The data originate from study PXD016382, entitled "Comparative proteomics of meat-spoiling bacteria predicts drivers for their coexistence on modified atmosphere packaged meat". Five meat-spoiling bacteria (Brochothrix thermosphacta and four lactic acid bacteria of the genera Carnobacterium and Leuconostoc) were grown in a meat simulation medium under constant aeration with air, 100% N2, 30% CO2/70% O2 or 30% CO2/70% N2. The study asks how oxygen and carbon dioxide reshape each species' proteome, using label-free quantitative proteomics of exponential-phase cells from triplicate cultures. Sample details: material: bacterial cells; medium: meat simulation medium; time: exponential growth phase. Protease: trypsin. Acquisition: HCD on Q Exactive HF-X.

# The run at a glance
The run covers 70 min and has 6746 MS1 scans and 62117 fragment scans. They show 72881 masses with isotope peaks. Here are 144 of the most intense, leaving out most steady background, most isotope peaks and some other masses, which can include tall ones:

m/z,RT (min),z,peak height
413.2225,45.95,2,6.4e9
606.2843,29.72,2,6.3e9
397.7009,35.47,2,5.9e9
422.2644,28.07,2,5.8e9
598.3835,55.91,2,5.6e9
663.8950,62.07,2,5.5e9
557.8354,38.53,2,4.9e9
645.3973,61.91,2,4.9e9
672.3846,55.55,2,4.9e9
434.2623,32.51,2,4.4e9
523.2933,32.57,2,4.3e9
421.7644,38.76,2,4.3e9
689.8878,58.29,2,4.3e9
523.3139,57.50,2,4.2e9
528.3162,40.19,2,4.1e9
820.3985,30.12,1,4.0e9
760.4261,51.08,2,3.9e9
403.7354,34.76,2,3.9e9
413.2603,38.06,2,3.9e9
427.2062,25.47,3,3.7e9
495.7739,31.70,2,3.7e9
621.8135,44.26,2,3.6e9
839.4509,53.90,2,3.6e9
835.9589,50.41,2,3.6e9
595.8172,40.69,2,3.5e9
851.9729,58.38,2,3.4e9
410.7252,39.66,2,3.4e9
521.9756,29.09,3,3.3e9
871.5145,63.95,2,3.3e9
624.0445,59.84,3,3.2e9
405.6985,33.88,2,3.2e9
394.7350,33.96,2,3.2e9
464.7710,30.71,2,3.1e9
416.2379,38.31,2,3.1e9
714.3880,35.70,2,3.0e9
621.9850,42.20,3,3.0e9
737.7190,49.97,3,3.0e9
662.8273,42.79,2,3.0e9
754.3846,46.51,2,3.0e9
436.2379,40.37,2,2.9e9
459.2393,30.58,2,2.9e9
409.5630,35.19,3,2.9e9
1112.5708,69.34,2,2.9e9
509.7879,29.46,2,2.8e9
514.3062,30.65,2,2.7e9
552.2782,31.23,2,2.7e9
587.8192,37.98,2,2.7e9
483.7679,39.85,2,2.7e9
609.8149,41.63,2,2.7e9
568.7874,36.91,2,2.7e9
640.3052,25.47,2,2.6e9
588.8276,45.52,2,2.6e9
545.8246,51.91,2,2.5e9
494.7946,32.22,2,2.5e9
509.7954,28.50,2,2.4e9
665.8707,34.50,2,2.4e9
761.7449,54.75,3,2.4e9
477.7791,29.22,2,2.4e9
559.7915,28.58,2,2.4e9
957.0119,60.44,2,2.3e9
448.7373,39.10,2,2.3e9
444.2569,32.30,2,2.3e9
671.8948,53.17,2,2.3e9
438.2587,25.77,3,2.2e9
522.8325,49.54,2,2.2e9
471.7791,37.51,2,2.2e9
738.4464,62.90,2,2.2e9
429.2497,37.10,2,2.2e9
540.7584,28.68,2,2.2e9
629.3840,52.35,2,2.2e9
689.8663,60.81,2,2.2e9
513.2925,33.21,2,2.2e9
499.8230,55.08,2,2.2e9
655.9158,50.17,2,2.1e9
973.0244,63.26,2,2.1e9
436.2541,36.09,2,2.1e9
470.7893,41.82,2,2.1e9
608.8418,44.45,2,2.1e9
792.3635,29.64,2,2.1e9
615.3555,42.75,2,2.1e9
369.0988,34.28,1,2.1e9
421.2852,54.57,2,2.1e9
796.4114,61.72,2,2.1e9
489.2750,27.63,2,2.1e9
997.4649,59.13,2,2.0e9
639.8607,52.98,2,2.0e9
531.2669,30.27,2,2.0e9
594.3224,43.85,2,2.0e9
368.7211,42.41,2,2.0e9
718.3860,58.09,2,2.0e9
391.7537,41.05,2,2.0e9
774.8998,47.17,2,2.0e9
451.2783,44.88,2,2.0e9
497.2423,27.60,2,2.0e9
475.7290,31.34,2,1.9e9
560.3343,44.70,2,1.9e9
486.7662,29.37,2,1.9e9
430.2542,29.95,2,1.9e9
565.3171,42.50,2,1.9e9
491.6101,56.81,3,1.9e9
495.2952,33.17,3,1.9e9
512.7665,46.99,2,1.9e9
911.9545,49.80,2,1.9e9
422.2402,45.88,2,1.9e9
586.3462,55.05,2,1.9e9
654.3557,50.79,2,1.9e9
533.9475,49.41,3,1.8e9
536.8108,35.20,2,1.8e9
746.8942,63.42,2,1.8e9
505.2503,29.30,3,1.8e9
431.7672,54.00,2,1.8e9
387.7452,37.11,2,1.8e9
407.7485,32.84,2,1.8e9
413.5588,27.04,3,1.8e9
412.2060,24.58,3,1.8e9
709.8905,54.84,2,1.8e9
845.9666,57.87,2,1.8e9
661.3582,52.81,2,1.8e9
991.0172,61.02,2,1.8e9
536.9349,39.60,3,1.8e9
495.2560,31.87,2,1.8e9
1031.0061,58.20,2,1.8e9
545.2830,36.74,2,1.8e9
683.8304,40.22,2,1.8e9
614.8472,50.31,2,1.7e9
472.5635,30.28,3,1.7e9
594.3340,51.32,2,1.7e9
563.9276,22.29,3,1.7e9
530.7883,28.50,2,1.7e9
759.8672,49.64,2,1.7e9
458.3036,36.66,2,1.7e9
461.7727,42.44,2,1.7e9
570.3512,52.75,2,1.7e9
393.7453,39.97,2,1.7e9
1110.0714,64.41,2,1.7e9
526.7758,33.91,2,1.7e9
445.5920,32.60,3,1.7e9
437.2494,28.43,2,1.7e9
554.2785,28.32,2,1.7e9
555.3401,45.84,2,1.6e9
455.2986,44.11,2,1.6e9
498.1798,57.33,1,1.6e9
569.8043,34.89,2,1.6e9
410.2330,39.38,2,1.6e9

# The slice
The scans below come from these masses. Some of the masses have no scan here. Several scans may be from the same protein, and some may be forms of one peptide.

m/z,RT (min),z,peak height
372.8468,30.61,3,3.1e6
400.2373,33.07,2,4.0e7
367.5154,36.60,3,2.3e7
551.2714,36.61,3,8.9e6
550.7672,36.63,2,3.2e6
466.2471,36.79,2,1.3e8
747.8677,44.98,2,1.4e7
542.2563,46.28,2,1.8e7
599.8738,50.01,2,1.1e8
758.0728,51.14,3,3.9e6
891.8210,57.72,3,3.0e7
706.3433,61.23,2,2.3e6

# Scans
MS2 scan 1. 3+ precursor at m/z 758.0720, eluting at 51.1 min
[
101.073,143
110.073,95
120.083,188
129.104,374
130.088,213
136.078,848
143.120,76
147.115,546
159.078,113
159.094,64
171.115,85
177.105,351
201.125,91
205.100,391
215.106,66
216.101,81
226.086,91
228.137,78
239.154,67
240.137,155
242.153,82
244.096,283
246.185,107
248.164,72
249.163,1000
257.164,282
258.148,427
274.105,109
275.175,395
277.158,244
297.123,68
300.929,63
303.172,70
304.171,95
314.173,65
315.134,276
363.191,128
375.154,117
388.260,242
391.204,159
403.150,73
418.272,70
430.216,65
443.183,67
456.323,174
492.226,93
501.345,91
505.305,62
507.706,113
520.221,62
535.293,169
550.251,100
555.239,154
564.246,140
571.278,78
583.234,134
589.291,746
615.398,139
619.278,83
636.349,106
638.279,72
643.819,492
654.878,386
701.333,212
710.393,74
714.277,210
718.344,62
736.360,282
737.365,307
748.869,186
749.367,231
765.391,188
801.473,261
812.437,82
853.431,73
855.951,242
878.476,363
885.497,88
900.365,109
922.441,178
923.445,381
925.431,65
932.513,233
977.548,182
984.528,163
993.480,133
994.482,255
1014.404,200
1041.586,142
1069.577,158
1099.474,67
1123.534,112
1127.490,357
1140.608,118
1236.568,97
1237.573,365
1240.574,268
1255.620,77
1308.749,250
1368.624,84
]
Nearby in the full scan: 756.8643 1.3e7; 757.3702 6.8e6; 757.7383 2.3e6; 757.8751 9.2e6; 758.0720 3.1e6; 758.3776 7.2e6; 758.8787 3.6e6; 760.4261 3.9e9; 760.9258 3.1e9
Identified fragments: y_1 at 147.12, y_2 at 246.19, y_4 at 456.32, y_7 at 885.50, y_9 at 1041.59, y_12 at 1308.75, y_12^2 at 654.88, y_15^2 at 812.44, y_16^2 at 855.95, y_19^2 at 984.53, b_2 at 205.10, b_3 at 304.17, y_1-H2O at 129.10, y_1-NH3 at 130.09, y_13-H2O^2 at 710.39, b_5-H2O at 430.22, a_2 at 177.11, int GLG at 228.14, int GSI-H2O at 240.14, int GSI at 258.15, int SGE at 274.11, int FVGS at 391.20, int SGEE at 403.15, immonium H at 110.07, immonium F at 120.08, immonium Y at 136.08
What it could be: {"GFVGSISGEEPGLGVYHEPIVK via the M+1 peak": 0.90}
Protein: C39 family peptidase (MX635_05445, A0AAW8RBD9)

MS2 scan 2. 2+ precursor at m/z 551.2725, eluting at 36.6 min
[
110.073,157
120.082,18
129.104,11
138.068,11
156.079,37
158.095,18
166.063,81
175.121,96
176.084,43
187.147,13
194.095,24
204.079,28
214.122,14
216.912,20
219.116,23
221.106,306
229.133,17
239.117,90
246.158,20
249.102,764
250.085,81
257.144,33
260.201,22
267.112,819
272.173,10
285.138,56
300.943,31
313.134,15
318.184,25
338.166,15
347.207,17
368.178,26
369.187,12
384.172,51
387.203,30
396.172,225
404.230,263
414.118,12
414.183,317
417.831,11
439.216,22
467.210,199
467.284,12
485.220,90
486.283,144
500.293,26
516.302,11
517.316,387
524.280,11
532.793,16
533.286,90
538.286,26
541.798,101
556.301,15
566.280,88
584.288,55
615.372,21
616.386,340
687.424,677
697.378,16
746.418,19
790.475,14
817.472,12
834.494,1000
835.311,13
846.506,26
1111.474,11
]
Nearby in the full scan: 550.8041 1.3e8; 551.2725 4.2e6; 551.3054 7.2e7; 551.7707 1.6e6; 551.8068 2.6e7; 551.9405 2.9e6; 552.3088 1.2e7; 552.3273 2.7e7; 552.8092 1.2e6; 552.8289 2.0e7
Identified fragments: y_1 at 175.12, y_2 at 272.17, y_4 at 516.30, y_5 at 615.37, y_6 at 746.42, y_1-NH3 at 158.10, immonium H at 110.07
What it could be: {"C(cam)GHMVLMPR via the M+1 peak": 0.60}
Protein: DUF951 domain-containing protein (CKN69_02370, A0A2R8A433), if the peptide is right

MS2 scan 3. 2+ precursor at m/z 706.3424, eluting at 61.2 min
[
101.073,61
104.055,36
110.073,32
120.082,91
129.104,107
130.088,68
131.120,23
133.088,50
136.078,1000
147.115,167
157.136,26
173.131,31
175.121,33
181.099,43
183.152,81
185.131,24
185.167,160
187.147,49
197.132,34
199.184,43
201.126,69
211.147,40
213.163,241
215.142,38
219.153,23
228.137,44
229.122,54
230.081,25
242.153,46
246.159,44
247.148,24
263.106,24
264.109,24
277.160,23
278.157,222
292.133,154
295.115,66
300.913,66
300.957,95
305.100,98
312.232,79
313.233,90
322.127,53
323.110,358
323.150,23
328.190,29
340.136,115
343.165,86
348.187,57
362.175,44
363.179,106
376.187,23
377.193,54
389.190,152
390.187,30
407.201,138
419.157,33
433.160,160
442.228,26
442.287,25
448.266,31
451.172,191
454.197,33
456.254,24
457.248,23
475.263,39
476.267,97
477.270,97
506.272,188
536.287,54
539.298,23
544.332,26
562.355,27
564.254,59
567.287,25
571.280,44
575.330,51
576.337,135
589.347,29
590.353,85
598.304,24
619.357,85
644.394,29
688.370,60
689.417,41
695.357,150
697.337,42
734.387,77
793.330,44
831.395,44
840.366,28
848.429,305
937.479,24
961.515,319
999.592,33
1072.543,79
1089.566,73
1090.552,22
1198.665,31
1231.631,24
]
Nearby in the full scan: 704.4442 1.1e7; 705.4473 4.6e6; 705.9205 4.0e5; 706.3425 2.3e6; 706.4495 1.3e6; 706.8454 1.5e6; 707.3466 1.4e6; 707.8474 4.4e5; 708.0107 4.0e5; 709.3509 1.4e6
Identified fragments: y_1 at 147.12, y_2 at 278.16, y_3 at 407.20, y_4 at 506.27, y_5 at 619.36, y_6 at 734.39, y_7 at 848.43, y_8 at 961.52, y_9 at 1089.57, b_2 at 323.11, b_3 at 451.17, b_4 at 564.25, b_6 at 793.33, y_1-H2O at 129.10, y_1-NH3 at 130.09, y_3-H2O at 389.19, y_7-NH3 at 831.40, y_9-NH3 at 1072.54, y_9-H2O^2 at 536.29, b_2-H2O at 305.10, b_3-H2O at 433.16, a_2 at 295.12, parent-H2O^2 at 697.34, int IV-CO at 185.17, int DI-CO at 201.13, int IV at 213.16, int LN at 228.14, int DI at 229.12, int ND at 230.08, int QL at 242.15, int YQ at 292.13, int DIV at 328.19, int LND at 343.17, int LNDI at 456.25, immonium Q at 101.07, immonium M at 104.06, immonium Y at 136.08
What it could be: {"(fo)-MYQLNDIVEMK": 0.80}
Protein: DUF951 domain-containing protein (CKN69_02370, A0A2R8A433), if the peptide is right

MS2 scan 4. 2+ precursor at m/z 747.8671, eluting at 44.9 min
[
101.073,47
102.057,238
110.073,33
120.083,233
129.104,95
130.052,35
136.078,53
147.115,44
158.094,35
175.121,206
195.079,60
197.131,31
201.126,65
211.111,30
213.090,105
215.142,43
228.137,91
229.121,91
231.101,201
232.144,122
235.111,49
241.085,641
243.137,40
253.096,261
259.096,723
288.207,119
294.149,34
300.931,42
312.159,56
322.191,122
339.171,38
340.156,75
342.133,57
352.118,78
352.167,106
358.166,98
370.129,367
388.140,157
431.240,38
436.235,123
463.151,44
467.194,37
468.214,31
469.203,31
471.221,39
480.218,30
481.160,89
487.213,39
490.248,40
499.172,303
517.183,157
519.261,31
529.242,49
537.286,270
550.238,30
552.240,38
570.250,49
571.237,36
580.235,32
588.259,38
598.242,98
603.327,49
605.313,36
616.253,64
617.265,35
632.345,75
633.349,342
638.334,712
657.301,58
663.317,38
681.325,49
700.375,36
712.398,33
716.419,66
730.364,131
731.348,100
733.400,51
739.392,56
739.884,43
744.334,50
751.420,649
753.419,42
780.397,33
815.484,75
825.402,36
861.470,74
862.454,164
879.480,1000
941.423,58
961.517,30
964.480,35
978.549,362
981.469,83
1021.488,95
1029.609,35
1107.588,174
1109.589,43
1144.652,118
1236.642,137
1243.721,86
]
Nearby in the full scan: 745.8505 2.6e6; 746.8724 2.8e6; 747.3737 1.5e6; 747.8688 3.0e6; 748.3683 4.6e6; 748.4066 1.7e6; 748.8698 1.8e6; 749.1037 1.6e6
Identified fragments: y_1 at 175.12, y_2 at 322.19, y_3 at 436.24, y_4 at 537.29, y_5 at 638.33, y_6 at 751.42, y_7 at 879.48, y_8 at 978.55, y_9 at 1107.59, y_10 at 1236.64, b_2 at 259.10, b_3 at 388.14, b_4 at 517.18, b_5 at 616.25, y_1-NH3 at 158.09, y_7-H2O at 861.47, y_7-NH3 at 862.45, y_7-H2O^2 at 431.24, y_8-NH3 at 961.52, b_2-H2O at 241.09, b_3-H2O at 370.13, b_4-H2O at 499.17, b_5-H2O at 598.24, b_8-NH3 at 941.42, a_1 at 102.06, a_2 at 231.10, a_5 at 588.26, int LT-H2O at 197.13, int EV-CO at 201.13, int EV-H2O at 211.11, int LT at 215.14, int VQ at 228.14, int EV at 229.12, int EEV-H2O at 340.16, int EEV at 358.17, int EEEV at 487.21, immonium Q at 101.07, immonium F at 120.08
What it could be: {"EEEEVQLTTNFR": 0.99}
Protein: Acyl carrier protein (acpP, A0A2R7ZZG0)

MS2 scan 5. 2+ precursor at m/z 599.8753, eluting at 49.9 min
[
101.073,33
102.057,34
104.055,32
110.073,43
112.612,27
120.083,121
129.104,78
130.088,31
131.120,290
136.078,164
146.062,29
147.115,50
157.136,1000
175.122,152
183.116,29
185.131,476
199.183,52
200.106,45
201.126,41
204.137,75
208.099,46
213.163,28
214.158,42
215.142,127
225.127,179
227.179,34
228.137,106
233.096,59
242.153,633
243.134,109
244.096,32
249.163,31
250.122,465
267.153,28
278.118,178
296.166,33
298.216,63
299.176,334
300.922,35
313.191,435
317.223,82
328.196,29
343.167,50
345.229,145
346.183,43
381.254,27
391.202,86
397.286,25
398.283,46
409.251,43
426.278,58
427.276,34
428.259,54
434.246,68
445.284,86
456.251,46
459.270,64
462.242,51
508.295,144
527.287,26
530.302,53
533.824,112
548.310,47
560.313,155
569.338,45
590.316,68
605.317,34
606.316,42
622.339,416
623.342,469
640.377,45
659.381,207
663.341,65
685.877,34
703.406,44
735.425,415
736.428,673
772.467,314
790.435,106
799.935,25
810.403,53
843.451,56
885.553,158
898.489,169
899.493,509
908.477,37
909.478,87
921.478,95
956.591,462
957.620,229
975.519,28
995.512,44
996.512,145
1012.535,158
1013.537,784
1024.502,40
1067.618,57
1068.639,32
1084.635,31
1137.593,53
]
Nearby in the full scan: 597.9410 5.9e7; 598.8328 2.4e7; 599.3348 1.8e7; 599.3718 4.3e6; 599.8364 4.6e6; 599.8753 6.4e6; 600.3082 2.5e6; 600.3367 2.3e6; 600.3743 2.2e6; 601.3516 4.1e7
Identified fragments: y_1 at 147.12, y_2 at 204.14, y_3 at 317.22, y_4 at 445.28, y_5 at 560.31, y_6 at 659.38, y_7 at 772.47, y_8 at 885.55, y_9 at 956.59, b_2 at 242.15, b_3 at 313.19, b_4 at 426.28, y_1-H2O at 129.10, y_1-NH3 at 130.09, y_4-NH3 at 428.26, y_10-NH3 at 1067.62, y_10-H2O^2 at 533.82, b_2-NH3 at 225.13, b_3-NH3 at 296.17, b_4-NH3 at 409.25, b_7-NH3 at 736.43, a_2 at 214.16, a_4 at 398.28, int AII at 298.22, int QLG at 299.18, int VDQ at 343.17, int AIIV at 397.29, int IVDQ at 456.25, immonium Q at 101.07
What it could be: {"IQAIIVDQLGK via the M+1 peak": 0.99}
Protein: Acyl carrier protein (acpP, A0A2R7ZZG0)

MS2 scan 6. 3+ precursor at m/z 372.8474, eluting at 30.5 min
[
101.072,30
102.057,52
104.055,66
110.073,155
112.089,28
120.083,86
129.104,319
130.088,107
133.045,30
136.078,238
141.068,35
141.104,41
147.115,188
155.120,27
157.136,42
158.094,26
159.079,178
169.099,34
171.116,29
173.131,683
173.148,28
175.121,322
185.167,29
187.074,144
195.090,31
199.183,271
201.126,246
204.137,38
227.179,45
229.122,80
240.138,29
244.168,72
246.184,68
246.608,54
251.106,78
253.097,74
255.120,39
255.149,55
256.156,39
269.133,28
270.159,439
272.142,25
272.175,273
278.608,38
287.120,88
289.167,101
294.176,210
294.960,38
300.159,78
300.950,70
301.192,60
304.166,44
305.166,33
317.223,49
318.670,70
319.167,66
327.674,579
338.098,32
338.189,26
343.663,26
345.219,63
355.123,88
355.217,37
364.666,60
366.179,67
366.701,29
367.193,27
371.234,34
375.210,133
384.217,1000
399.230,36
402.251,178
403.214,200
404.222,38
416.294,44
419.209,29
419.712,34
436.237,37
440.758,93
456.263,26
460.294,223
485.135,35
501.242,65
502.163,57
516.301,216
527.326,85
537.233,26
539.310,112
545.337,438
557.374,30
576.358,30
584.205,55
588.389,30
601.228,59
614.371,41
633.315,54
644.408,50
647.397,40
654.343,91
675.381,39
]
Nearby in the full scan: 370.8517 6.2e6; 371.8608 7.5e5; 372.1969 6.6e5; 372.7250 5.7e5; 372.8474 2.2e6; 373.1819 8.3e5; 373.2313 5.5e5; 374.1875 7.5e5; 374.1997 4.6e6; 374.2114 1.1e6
Identified fragments: y_1 at 175.12, y_2 at 272.18, y_3 at 403.21, y_4 at 516.30, b_3 at 355.12, b_4 at 502.16, b_5 at 601.23, y_1-NH3 at 158.09, y_2-NH3 at 255.15, b_5-CH4SO at 537.23, a_1 at 133.05, immonium M at 104.06, immonium H at 110.07, immonium R-NH3 at 112.09
What it could be: {"C(cam)GHM(ox)VLMPR": 0.90}
Protein: DUF951 domain-containing protein (CKN69_02370, A0A2R8A433)
Further peaks fit a co-eluting peptide: TVEVAVK [z=2] - y_1 at 147.12, b_2 at 201.13, y_2 at 246.18, y_3 at 317.22, y_4 at 416.29, y_5 at 545.34, y_6 at 644.41

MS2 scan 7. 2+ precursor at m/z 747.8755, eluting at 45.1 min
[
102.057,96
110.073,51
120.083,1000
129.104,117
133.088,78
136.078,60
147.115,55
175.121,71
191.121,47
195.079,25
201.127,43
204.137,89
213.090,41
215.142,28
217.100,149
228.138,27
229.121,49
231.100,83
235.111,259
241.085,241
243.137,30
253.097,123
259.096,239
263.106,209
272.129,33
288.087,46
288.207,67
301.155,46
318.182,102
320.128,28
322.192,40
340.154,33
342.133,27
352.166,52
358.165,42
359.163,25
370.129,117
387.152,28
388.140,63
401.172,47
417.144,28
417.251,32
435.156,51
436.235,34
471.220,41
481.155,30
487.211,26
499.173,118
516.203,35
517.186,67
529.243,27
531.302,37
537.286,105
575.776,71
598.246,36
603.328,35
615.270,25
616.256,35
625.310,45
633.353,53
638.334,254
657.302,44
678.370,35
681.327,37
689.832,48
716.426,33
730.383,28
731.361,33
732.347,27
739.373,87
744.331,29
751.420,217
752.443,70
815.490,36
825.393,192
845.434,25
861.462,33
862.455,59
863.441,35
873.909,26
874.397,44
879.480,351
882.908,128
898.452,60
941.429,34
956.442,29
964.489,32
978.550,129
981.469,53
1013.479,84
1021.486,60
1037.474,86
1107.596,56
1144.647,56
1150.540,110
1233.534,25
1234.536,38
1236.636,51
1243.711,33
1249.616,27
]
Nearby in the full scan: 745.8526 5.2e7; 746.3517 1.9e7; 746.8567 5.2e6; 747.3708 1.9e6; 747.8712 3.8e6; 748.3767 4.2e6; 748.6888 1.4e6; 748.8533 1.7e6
Same precursor as scan 4 and at about the same time. Shared peaks include scan 4's y_3, y_4, y_5, y_6, y_7, y_8, y_9 and y_10.
Identified fragments: y_1 at 175.12, y_2 at 322.19, y_3 at 436.24, y_4 at 537.29, y_5 at 638.33, y_6 at 751.42, y_7 at 879.48, y_8 at 978.55, y_9 at 1107.60, y_10 at 1236.64, b_2 at 259.10, b_3 at 388.14, b_4 at 517.19, b_5 at 616.26, y_7-H2O at 861.46, y_7-NH3 at 862.46, b_2-H2O at 241.09, b_3-H2O at 370.13, b_4-H2O at 499.17, b_5-H2O at 598.25, b_8-NH3 at 941.43, a_1 at 102.06, a_2 at 231.10, int EV-CO at 201.13, int LT at 215.14, int VQ at 228.14, int EV at 229.12, int EEV-H2O at 340.15, int EEV at 358.17, int EEEV at 487.21, immonium F at 120.08
What it could be: {"EEEEVQLTTNFR": 0.90}
Protein: Acyl carrier protein (acpP, A0A2R7ZZG0)

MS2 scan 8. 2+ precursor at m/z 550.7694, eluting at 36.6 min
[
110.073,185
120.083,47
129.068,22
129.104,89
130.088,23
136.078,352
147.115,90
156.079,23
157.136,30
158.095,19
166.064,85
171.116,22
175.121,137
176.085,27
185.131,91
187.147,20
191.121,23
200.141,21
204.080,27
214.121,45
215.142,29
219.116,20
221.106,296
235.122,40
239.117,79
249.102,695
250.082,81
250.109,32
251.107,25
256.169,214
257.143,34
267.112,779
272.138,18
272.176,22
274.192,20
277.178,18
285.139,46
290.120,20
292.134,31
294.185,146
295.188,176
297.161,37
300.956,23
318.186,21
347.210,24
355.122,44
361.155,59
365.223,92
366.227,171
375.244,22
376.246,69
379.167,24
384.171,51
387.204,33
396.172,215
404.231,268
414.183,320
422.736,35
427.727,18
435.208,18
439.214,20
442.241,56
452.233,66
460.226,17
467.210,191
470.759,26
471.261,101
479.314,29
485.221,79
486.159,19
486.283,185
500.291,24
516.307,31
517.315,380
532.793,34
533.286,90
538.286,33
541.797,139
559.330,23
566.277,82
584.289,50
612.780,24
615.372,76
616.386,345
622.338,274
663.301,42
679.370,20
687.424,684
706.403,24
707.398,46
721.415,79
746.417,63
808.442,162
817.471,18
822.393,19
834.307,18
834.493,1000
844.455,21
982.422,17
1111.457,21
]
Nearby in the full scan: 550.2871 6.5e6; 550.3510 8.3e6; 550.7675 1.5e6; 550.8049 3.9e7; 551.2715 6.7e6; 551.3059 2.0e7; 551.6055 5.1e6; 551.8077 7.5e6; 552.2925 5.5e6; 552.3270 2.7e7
Against scan 6, this peptide measures about 16.00 Da lighter. Shared peaks include scan 6's b_3, y_1, y_2 and y_4. Moved by the same mass: scan 6's b_4 to 486.16.
Identified fragments: y_1 at 175.12, y_2 at 272.18, y_4 at 516.31, y_5 at 615.37, y_6 at 746.42, y_7^2 at 442.24, y_8^2 at 470.76, b_3 at 355.12, b_4 at 486.16, y_1-NH3 at 158.10, immonium H at 110.07
What it could be: {"C(cam)GHMVLMPR": 0.90}
Protein: DUF951 domain-containing protein (CKN69_02370, A0A2R8A433)
Further peaks fit a co-eluting peptide: AGYSVAVYNR [z=2] - b_2 at 129.07, b_3 at 292.13, b_4 at 379.17, y_3 at 452.23, y_5 at 622.34, y_7 at 808.44

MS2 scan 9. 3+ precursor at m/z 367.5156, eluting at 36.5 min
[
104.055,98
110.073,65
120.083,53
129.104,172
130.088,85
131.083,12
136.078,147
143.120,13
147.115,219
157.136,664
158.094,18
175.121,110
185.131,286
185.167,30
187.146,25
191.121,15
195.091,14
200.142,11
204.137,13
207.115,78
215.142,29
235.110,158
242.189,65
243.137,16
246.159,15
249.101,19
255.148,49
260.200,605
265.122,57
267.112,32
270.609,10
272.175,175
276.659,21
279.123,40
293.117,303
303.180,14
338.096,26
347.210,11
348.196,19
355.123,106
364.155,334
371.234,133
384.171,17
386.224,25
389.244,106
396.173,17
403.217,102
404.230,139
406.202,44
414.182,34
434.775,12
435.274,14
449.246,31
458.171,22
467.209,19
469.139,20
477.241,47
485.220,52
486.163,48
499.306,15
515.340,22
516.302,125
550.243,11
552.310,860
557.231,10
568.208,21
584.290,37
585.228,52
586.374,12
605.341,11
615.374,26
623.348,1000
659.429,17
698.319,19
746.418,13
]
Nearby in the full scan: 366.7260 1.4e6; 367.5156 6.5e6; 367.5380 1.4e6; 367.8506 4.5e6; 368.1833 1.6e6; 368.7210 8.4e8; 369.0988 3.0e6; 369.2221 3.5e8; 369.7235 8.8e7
Same neutral mass as scan 8, in a different charge state and at about the same time. Shared peaks include scan 8's b_3, b_4, y_1, y_2, y_4, y_5 and y_6.
Identified fragments: y_1 at 175.12, y_2 at 272.18, y_3 at 403.22, y_4 at 516.30, y_5 at 615.37, y_6 at 746.42, b_3 at 355.12, b_4 at 486.16, b_5 at 585.23, b_5^2 at 293.12, b_6 at 698.32, y_1-NH3 at 158.09, y_2-NH3 at 255.15, a_4 at 458.17, immonium M at 104.06, immonium H at 110.07
What it could be: {"C(cam)GHMVLMPR": 0.99}
Protein: DUF951 domain-containing protein (CKN69_02370, A0A2R8A433)

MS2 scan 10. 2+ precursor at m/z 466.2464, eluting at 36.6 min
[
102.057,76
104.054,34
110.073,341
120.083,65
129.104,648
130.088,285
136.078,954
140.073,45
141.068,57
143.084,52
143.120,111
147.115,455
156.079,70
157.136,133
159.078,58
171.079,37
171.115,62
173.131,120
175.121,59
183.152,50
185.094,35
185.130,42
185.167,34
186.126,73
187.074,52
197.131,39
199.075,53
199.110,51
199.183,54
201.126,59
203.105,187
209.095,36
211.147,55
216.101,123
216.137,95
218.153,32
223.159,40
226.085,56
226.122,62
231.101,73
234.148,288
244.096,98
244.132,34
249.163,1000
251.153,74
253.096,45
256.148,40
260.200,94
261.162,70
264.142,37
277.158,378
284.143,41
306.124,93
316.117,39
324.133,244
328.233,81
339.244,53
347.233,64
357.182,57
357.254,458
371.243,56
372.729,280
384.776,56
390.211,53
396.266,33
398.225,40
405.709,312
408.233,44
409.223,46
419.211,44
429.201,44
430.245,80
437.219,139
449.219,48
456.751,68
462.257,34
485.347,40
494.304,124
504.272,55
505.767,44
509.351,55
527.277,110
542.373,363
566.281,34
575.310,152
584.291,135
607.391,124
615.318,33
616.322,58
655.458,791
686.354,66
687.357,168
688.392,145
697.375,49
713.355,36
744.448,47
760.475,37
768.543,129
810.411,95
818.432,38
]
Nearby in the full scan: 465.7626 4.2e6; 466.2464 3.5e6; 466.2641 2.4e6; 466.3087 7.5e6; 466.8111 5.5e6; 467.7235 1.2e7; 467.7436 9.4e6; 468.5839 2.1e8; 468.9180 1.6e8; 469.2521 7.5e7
Identified fragments: y_1 at 147.12, y_2 at 260.20, y_4 at 504.27, y_5 at 575.31, y_6 at 688.39, y_7^2 at 409.22, b_2 at 244.10, b_3 at 357.18, y_1-H2O at 129.10, y_1-NH3 at 130.09, b_2-H2O at 226.09, a_2 at 216.10, immonium E at 102.06
What it could be: {"NELADEIK": 0.90}
Protein: C39 family peptidase (MX635_05445, A0AAW8RBD9)
Further peaks fit a co-eluting peptide: ADHLFLSK [z=2] - b_2 at 187.07, y_2 at 234.15, b_3 at 324.13, y_3 at 347.23, b_4 at 437.22, y_4 at 494.30, b_5 at 584.29, y_5 at 607.39, b_6 at 697.38, y_6 at 744.45

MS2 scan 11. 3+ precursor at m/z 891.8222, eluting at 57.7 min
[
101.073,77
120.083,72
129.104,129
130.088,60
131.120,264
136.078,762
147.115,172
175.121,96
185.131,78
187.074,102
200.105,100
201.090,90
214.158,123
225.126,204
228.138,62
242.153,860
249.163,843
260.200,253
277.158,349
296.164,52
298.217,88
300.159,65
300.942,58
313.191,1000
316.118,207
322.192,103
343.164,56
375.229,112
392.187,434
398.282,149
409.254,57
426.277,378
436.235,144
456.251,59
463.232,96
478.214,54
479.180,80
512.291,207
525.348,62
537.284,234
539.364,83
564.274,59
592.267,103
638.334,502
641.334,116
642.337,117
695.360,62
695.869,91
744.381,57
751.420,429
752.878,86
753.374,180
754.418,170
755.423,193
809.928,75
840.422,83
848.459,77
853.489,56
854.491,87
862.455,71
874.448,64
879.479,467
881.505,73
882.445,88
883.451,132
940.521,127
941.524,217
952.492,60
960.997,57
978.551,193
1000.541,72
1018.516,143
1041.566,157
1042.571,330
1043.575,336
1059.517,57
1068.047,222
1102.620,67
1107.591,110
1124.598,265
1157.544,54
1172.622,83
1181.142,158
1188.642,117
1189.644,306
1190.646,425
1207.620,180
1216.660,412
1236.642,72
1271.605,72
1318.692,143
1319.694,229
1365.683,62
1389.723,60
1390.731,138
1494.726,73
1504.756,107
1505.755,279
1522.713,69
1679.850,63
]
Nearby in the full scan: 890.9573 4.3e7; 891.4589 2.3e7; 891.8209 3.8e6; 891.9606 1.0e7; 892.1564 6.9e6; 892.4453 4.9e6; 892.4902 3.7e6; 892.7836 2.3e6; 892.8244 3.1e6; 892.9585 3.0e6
Against scan 7, this peptide measures about 1178.71 Da heavier. The peaks in common include that scan's y_3, y_4, y_5, y_6, y_7, y_8, y_9 and y_10.
Identified fragments: y_1 at 175.12, y_2 at 322.19, y_3 at 436.24, y_4 at 537.28, y_5 at 638.33, y_6 at 751.42, y_7 at 879.48, y_8 at 978.55, y_9 at 1107.59, y_10 at 1236.64, y_11 at 1365.68, y_12 at 1494.73, y_14 at 1679.85, y_14^2 at 840.42, y_16^2 at 961.00, y_17^2 at 1018.52, y_18^2 at 1068.05, y_19^2 at 1124.60, y_20^2 at 1181.14, y_21^2 at 1216.66, b_2 at 242.15, b_3 at 313.19, b_4 at 426.28, b_5 at 539.36, b_15^2 at 848.46, y_7-NH3 at 862.46, y_16-NH3^2 at 952.49, y_20-NH3^2 at 1172.62, b_2-NH3 at 225.13, b_3-NH3 at 296.16, b_4-NH3 at 409.25, a_2 at 214.16, a_4 at 398.28, int AI at 185.13, int QA at 200.11, int VQ at 228.14, int AII at 298.22, int VDQ at 343.16, int IVDQ at 456.25, immonium Q at 101.07, immonium F at 120.08
What it could be: {"IQAIIVDQLGKEEEEVQLTTNFR": 0.99}
Protein: Acyl carrier protein (acpP, A0A2R7ZZG0)
Further peaks fit a co-eluting peptide: YLDAEFTSVLEHDLK [z=2] - y_1 at 147.12, y_2 at 260.20, b_2 at 277.16, y_3 at 375.23, b_3 at 392.19, y_4 at 512.29, b_5 at 592.27, y_5 at 641.33, y_6 at 754.42, y_7 at 853.49, y_8 at 940.52, y_9 at 1041.57, y_10 at 1188.64

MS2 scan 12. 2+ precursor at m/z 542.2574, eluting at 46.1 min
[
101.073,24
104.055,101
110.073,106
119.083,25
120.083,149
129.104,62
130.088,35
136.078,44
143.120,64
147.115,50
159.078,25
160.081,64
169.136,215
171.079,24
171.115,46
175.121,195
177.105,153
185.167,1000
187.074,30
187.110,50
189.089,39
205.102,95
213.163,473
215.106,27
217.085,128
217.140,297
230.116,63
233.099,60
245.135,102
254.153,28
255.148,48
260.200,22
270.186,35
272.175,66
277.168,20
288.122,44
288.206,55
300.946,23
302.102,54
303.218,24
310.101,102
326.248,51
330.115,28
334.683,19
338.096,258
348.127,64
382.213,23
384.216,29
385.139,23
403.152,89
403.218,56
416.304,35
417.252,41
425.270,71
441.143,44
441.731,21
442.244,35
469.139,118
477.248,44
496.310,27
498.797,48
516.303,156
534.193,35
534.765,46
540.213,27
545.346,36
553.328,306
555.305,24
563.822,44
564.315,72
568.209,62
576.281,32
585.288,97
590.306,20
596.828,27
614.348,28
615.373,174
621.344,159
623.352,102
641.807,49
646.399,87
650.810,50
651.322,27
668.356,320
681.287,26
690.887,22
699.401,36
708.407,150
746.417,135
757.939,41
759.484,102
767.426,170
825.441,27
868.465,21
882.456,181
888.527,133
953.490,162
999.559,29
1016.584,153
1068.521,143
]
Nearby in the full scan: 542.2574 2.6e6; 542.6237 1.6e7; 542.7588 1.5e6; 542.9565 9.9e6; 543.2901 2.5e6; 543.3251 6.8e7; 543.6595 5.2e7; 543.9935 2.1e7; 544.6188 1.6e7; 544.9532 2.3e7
Relative to scan 8, the neutral mass is about 17.02 Da lighter. Shared peaks include that scan's y_1, y_2, y_4, y_5, y_6 and y_7^2. Shifted by that mass: scan 8's b_3 to 338.10, b_4 to 469.14.
Identified fragments: y_1 at 175.12, y_2 at 272.18, y_3 at 403.22, y_4 at 516.30, y_5 at 615.37, y_6 at 746.42, y_7^2 at 442.24, b_3 at 338.10, b_4 at 469.14, b_5 at 568.21, b_6 at 681.29, y_2-NH3 at 255.15, a_3 at 310.10, a_4 at 441.14, a_5 at 540.21, immonium M at 104.06, immonium H at 110.07
What it could be: {"C(pyrocam)GHMVLMPR": 0.75}
Protein: DUF951 domain-containing protein (CKN69_02370, A0A2R8A433), if the peptide is right

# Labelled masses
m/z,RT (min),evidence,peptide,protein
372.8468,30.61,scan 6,C(cam)GHM(ox)VLMPR,DUF951 domain-containing protein (A0A2R8A433)
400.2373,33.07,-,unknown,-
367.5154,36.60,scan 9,C(cam)GHMVLMPR,DUF951 domain-containing protein (A0A2R8A433)
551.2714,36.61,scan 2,C(cam)GHMVLMPR via the M+1 peak (uncertain),"DUF951 domain-containing protein (A0A2R8A433), if the peptide is right"
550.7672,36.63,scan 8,C(cam)GHMVLMPR,DUF951 domain-containing protein (A0A2R8A433)
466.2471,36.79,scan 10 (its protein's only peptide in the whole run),NELADEIK,C39 family peptidase (A0AAW8RBD9) (rests on one peptide)
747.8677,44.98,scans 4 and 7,EEEEVQLTTNFR,acpP
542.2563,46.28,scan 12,C(pyrocam)GHMVLMPR (uncertain),"DUF951 domain-containing protein (A0A2R8A433), if the peptide is right"
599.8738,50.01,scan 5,IQAIIVDQLGK via the M+1 peak,acpP
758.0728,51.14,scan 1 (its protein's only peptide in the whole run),GFVGSISGEEPGLGVYHEPIVK via the M+1 peak,C39 family peptidase (A0AAW8RBD9) (rests on one peptide)
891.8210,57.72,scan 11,IQAIIVDQLGKEEEEVQLTTNFR,acpP
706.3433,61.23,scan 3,(fo)-MYQLNDIVEMK (uncertain),"DUF951 domain-containing protein (A0A2R8A433), if the peptide is right"

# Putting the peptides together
- Scans 1 and 10: 2 peptides of C39 family peptidase (MX635_05445, A0AAW8RBD9). These scans cover residues 97-104 and 121-142 of its 251 residues.
- Scans 4, 5, 7 and 11: 3 peptides of Acyl carrier protein (acpP, A0A2R7ZZG0). These scans cover residues 6-28 of its 76 residues.